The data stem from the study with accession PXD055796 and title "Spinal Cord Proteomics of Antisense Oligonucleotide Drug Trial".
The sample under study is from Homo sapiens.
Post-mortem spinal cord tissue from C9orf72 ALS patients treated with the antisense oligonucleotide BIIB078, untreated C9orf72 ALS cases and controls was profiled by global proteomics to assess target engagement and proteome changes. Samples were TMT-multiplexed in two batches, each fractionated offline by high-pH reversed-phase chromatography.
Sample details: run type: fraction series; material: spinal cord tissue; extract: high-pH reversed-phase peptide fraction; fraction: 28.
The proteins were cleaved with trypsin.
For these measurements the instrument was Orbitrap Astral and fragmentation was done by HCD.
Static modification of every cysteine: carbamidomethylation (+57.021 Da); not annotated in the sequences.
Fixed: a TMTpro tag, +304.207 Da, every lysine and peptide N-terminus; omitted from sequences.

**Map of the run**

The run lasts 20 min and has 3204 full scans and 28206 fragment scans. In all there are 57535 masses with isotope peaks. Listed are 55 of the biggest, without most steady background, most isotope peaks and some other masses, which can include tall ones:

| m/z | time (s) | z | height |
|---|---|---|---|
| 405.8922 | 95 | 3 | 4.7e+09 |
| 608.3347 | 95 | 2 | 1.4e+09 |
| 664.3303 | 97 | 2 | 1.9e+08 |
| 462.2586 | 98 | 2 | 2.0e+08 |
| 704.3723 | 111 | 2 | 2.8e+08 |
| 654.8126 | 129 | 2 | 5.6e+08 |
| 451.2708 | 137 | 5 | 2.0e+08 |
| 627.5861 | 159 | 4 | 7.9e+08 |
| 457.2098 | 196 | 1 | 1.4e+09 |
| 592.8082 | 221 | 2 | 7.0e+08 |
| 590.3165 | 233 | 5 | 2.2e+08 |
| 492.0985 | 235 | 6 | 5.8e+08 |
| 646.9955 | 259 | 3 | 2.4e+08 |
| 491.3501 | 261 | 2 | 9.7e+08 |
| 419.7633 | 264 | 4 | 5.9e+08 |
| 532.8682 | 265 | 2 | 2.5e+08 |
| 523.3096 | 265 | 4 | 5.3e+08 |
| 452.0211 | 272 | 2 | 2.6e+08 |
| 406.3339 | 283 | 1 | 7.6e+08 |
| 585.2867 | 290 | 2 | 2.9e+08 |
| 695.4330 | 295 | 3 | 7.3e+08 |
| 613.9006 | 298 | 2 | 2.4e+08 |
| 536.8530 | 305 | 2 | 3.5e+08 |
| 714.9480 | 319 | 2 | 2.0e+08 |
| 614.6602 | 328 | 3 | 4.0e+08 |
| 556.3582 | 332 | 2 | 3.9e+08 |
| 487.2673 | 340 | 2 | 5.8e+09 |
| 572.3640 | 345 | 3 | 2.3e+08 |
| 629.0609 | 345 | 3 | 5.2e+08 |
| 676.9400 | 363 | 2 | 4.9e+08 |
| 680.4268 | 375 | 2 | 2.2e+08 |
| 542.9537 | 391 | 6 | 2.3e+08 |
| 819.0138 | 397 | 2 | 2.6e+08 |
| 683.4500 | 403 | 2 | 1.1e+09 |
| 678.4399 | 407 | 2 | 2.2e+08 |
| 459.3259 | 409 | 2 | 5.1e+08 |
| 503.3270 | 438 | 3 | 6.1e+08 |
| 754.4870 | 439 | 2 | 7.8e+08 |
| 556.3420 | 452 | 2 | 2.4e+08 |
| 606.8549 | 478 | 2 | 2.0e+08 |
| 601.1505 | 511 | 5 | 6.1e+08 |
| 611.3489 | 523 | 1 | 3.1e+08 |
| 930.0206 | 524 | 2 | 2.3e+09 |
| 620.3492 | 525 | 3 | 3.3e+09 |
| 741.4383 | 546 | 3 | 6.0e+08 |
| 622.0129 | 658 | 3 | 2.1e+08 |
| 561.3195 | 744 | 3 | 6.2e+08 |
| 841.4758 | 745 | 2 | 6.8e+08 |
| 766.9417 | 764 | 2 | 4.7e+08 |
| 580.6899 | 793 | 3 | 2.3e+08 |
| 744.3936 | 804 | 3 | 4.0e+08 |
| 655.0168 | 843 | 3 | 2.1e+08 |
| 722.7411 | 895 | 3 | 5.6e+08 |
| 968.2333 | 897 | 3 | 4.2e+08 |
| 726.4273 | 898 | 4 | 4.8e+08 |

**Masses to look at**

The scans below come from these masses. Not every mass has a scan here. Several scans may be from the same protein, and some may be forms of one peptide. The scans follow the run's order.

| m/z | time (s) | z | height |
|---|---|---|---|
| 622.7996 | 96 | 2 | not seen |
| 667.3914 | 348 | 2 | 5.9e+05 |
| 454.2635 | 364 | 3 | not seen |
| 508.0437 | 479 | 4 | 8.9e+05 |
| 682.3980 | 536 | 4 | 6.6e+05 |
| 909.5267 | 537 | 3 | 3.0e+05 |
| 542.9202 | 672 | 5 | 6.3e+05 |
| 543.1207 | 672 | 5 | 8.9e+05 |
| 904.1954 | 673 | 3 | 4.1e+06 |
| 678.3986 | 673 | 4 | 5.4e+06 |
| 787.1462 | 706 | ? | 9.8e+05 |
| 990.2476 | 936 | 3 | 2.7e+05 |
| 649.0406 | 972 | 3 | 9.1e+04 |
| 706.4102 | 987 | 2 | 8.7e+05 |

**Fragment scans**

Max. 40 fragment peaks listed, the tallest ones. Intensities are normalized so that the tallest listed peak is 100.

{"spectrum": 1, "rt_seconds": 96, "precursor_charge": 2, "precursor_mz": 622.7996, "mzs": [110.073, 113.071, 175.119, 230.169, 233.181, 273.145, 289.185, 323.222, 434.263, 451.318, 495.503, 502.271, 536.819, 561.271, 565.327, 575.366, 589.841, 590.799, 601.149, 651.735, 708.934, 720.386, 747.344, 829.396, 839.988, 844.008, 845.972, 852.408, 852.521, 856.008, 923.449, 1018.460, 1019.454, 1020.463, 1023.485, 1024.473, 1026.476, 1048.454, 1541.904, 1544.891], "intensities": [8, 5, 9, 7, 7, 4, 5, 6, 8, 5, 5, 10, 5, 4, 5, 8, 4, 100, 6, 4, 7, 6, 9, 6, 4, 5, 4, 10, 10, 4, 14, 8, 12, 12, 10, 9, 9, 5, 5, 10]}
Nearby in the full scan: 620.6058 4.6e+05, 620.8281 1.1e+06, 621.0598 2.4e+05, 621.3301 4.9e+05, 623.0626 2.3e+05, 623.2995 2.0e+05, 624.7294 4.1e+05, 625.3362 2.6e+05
Proposed sequence: EETGMAM[+15.9949]R, probability 90%
From: Protein-glutamine gamma-glutamyltransferase 2 (TGM2, P21980)
Assignments:
* 175.119 = y1
* 434.263 = b1
* 852.408 = b5
* 923.449 = b6
* 747.344 = y7-CH4SO
* 590.799 = precursor-CH4SO(2+)

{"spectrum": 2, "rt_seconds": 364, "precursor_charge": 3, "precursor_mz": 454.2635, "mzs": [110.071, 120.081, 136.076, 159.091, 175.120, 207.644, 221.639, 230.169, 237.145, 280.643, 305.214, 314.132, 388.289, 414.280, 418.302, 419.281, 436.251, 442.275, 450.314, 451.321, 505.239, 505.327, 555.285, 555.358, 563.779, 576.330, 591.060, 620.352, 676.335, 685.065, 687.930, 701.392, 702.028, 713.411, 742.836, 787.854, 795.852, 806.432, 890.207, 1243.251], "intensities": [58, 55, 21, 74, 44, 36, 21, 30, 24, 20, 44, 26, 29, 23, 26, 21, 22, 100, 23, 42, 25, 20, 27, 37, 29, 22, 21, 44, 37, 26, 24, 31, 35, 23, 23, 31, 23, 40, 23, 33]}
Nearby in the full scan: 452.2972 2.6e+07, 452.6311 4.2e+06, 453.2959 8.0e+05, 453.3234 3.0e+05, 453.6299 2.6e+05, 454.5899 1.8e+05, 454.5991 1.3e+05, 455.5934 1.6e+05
Proposed sequence: HLWFQGIR, probability 98%
From: Epiplakin (EPPK1, P58107)
Assignments:
* 175.120 = y1
* 237.145 = y4(2+)
* 620.352 = y5
* 806.432 = y6
* 442.275 = b1
* 221.639 = b1(2+)
* 555.358 = b2
* 414.280 = a1
* 110.071 = immonium H
* 120.081 = immonium F
* 159.091 = immonium W
* 305.214 = intact tag

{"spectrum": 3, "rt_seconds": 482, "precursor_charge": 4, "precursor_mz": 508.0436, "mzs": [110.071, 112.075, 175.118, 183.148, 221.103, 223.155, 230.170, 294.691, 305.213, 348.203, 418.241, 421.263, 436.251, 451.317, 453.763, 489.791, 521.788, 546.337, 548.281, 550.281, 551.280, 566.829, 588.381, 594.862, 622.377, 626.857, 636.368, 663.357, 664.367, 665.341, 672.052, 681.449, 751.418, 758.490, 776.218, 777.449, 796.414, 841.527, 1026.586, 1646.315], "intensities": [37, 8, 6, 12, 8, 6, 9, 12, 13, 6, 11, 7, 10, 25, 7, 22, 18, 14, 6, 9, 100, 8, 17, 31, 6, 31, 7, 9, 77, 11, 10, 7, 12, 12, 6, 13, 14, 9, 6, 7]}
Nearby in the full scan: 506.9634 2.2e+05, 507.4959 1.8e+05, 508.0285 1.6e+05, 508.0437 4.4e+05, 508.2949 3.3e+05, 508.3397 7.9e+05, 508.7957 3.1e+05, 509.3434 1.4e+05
Proposed sequence: MDLLPLHM[+15.9949]GLHK, probability 99%
From: Protein-glutamine gamma-glutamyltransferase 2 (TGM2, P21980)
Assignments:
* 451.317 = y1
* 588.381 = y2
* 294.691 = y2(2+)
* 758.490 = y4
* 521.788 = y6(2+)
* 348.203 = y6(3+)
* 626.857 = y8(2+)
* 418.241 = y8(3+)
* 436.251 = b1
* 551.280 = b2
* 664.367 = b3
* 777.449 = b4
* 489.791 = y6-CH4SO(2+)
* 594.862 = y8-CH4SO(2+)
* 636.368 = a3
* 665.341 = int. PLHM[+15.9949]GL
* 110.071 = immonium H
* 305.213 = intact tag

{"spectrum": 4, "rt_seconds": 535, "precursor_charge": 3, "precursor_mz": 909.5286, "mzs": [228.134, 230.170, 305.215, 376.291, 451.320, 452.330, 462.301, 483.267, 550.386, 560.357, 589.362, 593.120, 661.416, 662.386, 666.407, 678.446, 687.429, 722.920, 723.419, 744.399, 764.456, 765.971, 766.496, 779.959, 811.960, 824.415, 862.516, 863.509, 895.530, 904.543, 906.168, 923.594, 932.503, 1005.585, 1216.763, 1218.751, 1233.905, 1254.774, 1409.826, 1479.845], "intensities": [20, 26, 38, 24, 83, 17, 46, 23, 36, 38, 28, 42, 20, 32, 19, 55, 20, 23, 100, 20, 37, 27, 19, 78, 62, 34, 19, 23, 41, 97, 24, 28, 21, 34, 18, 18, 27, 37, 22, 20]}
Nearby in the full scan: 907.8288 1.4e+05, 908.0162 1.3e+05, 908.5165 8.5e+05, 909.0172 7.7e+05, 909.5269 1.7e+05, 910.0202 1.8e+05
Proposed sequence: WKPVGM[+15.9949]ADLVTPEQVK, probability 99%
From: Auxilin (DNAJC6, O75061)
Assignments:
* 451.320 = y1
* 550.386 = y2
* 678.446 = y3
* 904.543 = y5
* 1005.585 = y6
* 923.594 = b2
* 462.301 = b2(2+)
* 560.357 = b4(2+)
* 662.386 = b6(2+)
* 811.960 = b9(2+)
* 661.416 = y3-NH3
* 305.215 = intact tag

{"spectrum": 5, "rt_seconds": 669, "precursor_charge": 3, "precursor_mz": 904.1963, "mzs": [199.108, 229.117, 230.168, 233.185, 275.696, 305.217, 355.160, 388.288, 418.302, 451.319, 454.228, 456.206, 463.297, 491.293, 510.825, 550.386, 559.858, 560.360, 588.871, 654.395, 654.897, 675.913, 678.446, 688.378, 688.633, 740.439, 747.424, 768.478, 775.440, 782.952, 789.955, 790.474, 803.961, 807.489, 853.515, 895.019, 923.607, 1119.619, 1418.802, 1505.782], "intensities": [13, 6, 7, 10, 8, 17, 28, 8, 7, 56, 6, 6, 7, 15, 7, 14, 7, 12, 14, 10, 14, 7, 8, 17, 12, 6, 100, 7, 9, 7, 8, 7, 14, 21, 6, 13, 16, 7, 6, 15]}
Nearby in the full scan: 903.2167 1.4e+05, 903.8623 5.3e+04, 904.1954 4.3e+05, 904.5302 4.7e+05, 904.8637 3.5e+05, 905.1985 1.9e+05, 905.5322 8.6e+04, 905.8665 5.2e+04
Against scan 4, the neutral mass is about 16.00 Da lighter. Shared peaks include that scan's b2, b4(2+), y1, y2 and y3. Shifted by that mass, divided by the ion's charge: scan 4's b6(2+) to 654.395, b9(2+) to 803.961.
Proposed sequence: WKPVGMADLVTPEQVK, probability 99%
From: Auxilin (DNAJC6, O75061)
Assignments:
* 451.319 = y1
* 550.386 = y2
* 275.696 = y2(2+)
* 678.446 = y3
* 807.489 = y4
* 491.293 = b1
* 923.607 = b2
* 510.825 = b3(2+)
* 560.360 = b4(2+)
* 588.871 = b5(2+)
* 654.395 = b6(2+)
* 747.424 = b8(2+)
* 803.961 = b9(2+)
* 895.019 = b11-H2O(2+)
* 463.297 = a1
* 199.108 = int. TP
* 229.117 = int. DL
* 355.160 = int. PEQ
* 454.228 = int. PEQV
* 456.206 = int. TPEQ
* 654.897 = b6(2+) 13C

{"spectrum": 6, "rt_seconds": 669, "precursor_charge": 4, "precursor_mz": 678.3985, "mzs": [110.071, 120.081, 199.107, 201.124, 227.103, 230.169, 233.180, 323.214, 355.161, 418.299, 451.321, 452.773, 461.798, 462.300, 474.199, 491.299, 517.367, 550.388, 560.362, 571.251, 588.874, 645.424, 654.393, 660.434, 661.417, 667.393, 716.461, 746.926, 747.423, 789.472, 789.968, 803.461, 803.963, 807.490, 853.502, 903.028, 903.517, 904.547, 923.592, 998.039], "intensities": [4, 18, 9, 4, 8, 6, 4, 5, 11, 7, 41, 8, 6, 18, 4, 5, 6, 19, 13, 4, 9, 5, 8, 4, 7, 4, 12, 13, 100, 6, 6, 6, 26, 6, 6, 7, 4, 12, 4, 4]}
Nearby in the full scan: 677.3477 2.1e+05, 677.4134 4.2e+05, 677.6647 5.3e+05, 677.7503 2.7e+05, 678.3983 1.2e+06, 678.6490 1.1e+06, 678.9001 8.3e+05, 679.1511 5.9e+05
Same neutral mass as scan 5, at another charge and at about the same time. Shared peaks include that scan's b4(2+), b5(2+), b6(2+), b8(2+), b9(2+), y1, y2 and y4.
Proposed sequence: WKPVGMADLVTPEQVK, probability 99%
From: Auxilin (DNAJC6, O75061)
Assignments:
* 451.321 = y1
* 550.388 = y2
* 807.490 = y4
* 904.547 = y5
* 452.773 = y5(2+)
* 491.299 = b1
* 923.592 = b2
* 462.300 = b2(2+)
* 560.362 = b4(2+)
* 588.874 = b5(2+)
* 654.393 = b6(2+)
* 747.423 = b8(2+)
* 803.963 = b9(2+)
* 853.502 = b10(2+)
* 660.434 = y3-H2O
* 661.417 = y3-NH3
* 789.472 = y4-H2O
* 199.107 = int. TP
* 201.124 = int. VT
* 227.103 = int. PE
* 355.161 = int. PEQ
* 571.251 = int. PVGMAD

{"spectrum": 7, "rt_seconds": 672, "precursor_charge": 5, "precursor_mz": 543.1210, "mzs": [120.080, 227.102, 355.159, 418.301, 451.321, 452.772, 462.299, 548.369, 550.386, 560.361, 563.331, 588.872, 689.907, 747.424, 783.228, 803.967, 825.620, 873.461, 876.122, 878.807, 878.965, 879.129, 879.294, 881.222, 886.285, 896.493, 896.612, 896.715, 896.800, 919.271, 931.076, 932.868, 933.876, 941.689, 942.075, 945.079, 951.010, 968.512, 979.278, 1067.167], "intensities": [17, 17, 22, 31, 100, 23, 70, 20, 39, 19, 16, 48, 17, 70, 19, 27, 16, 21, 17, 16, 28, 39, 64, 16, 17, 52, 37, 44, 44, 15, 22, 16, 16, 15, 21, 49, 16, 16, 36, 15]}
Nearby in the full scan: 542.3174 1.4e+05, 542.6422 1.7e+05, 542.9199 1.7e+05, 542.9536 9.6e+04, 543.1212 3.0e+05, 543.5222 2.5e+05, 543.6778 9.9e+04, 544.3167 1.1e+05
Proposed sequence: WKPVGMADLVTPEQVK at M+1, probability 99%
From: Auxilin (DNAJC6, O75061)
Assignments:
* 451.321 = y1
* 550.386 = y2
* 452.772 = y5(2+)
* 462.299 = b2(2+)
* 560.361 = b4(2+)
* 588.872 = b5(2+)
* 689.907 = b7(2+)
* 747.424 = b8(2+)
* 803.967 = b9(2+)
* 355.159 = int. PEQ

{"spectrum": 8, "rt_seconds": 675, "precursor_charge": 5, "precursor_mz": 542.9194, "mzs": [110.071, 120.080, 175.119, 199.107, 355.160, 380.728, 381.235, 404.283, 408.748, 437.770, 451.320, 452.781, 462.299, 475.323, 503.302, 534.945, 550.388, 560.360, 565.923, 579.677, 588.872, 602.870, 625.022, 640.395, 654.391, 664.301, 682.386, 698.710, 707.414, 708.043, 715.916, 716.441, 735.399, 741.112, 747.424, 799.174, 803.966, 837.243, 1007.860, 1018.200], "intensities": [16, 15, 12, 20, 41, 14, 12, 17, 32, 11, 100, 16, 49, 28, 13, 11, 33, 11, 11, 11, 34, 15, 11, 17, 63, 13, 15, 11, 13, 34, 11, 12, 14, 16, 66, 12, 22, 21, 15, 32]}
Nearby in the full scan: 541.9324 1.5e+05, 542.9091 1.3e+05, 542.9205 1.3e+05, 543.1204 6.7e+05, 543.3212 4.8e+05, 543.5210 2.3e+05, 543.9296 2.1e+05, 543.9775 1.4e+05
Same neutral mass as scan 6, at another charge and at about the same time. The peaks in common include scan 6's b4(2+), b5(2+), b6(2+), b8(2+), b9(2+), y1, y2 and y5(2+).
Proposed sequence: WKPVGMADLVTPEQVK, probability 99%
From: Auxilin (DNAJC6, O75061)
Assignments:
* 451.320 = y1
* 550.388 = y2
* 452.781 = y5(2+)
* 503.302 = y6(2+)
* 462.299 = b2(2+)
* 560.360 = b4(2+)
* 588.872 = b5(2+)
* 654.391 = b6(2+)
* 747.424 = b8(2+)
* 803.966 = b9(2+)
* 199.107 = int. TP
* 355.160 = int. PEQ

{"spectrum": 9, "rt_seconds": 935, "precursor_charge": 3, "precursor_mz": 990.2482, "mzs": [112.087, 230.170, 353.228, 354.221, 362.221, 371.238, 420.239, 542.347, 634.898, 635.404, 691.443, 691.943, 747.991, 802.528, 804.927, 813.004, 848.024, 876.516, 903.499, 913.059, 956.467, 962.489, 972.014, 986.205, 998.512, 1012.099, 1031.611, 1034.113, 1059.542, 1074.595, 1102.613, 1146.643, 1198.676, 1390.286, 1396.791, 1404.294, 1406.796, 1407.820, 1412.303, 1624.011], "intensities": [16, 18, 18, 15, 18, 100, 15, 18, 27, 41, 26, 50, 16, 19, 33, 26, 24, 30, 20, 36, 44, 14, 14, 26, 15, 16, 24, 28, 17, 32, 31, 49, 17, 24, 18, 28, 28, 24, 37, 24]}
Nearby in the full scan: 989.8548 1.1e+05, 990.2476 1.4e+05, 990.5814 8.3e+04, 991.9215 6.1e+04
Proposed sequence: GVLRPGTALVLLEAQAATGFVIDPVR at M+1, probability 85%; else anything else, probability 15%
From: Epiplakin (EPPK1, P58107)
Assignments:
* 371.238 = y3
* 1074.595 = y10
* 634.898 = b10(2+)
* 691.443 = b11(2+)
* 747.991 = b12(2+)
* 1624.011 = b13
* 848.024 = b14(2+)
* 353.228 = y3-H2O
* 112.087 = immonium R-NH3
* 635.404 = b10(2+) 13C
* 691.943 = b11(2+) 13C

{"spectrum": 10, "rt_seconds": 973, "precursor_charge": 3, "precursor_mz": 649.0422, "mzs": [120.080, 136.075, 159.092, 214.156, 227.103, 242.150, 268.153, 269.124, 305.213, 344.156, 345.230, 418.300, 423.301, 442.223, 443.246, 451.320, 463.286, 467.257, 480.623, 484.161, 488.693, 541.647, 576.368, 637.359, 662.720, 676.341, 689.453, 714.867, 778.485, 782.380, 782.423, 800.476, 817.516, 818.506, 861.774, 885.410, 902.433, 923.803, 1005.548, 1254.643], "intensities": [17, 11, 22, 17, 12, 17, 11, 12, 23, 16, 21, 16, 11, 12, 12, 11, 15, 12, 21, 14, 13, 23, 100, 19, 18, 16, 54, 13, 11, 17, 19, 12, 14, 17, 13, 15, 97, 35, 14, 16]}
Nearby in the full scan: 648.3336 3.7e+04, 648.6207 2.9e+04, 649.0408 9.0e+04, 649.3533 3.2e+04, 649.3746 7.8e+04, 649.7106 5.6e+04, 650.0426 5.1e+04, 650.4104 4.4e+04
Proposed sequence: ASLLQILPEMLGAER, probability 90%
From: Urotensin-2 (UTS2, O95399)
Assignments:
* 676.341 = y6
* 902.433 = y8
* 463.286 = b2
* 576.368 = b3
* 689.453 = b4
* 817.516 = b5
* 885.410 = y8-NH3
* 800.476 = b5-NH3
* 242.150 = int. LGA
* 305.213 = intact tag

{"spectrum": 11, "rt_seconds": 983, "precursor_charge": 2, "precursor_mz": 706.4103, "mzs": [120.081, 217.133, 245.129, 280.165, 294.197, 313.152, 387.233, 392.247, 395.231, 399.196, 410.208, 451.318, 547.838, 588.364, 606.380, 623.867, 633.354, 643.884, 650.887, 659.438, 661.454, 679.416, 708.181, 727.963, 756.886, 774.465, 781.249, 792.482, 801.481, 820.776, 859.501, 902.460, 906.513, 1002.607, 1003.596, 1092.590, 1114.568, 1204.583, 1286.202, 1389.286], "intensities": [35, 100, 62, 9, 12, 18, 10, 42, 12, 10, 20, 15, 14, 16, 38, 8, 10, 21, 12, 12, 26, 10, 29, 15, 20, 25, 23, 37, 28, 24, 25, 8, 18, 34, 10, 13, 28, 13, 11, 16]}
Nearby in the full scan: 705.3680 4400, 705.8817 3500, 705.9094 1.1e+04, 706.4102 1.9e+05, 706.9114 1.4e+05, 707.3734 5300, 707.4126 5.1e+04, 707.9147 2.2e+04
Proposed sequence: SITVSPIPFF, probability 99%
From: Auxilin (DNAJC6, O75061)
Assignments:
* 313.152 = y2
* 410.208 = y3
* 392.247 = b1
* 606.380 = b3
* 792.482 = b5
* 1002.607 = b7
* 588.364 = b3-H2O
* 774.465 = b5-H2O
* 395.231 = int. SPIP
* 120.081 = immonium F

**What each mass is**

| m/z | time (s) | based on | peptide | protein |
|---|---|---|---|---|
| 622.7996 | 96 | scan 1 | EETGMAM[+15.9949]R | TGM2 |
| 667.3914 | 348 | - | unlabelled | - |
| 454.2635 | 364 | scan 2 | HLWFQGIR | EPPK1 |
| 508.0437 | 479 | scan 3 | MDLLPLHM[+15.9949]GLHK | TGM2 |
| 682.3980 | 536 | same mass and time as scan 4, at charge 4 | WKPVGM[+15.9949]ADLVTPEQVK | DNAJC6 |
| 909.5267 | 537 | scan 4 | WKPVGM[+15.9949]ADLVTPEQVK | DNAJC6 |
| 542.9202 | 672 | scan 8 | WKPVGMADLVTPEQVK | DNAJC6 |
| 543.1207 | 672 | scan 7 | WKPVGMADLVTPEQVK at M+1 | DNAJC6 |
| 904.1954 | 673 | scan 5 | WKPVGMADLVTPEQVK | DNAJC6 |
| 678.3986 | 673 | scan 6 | WKPVGMADLVTPEQVK | DNAJC6 |
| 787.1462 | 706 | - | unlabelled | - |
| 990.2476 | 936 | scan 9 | GVLRPGTALVLLEAQAATGFVIDPVR at M+1 | EPPK1 |
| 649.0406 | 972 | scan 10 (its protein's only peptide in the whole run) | ASLLQILPEMLGAER | UTS2 (rests on one peptide) |
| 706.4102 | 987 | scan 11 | SITVSPIPFF | DNAJC6 |

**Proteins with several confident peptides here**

- Scans 1 and 3: 2 peptides of Protein-glutamine gamma-glutamyltransferase 2 (TGM2, P21980). These scans cover residues 469-476 and 652-663 of its 687 residues.
- Scans 2 and 9: 2 peptides of Epiplakin (EPPK1, P58107). These scans cover residues 2171-2178 and 2252-2277 of its 5088 residues.
- Scans 4, 5, 6, 7, 8 and 11: 2 peptides of Auxilin (DNAJC6, O75061). These scans cover residues 235-244 and 851-866 of its 913 residues.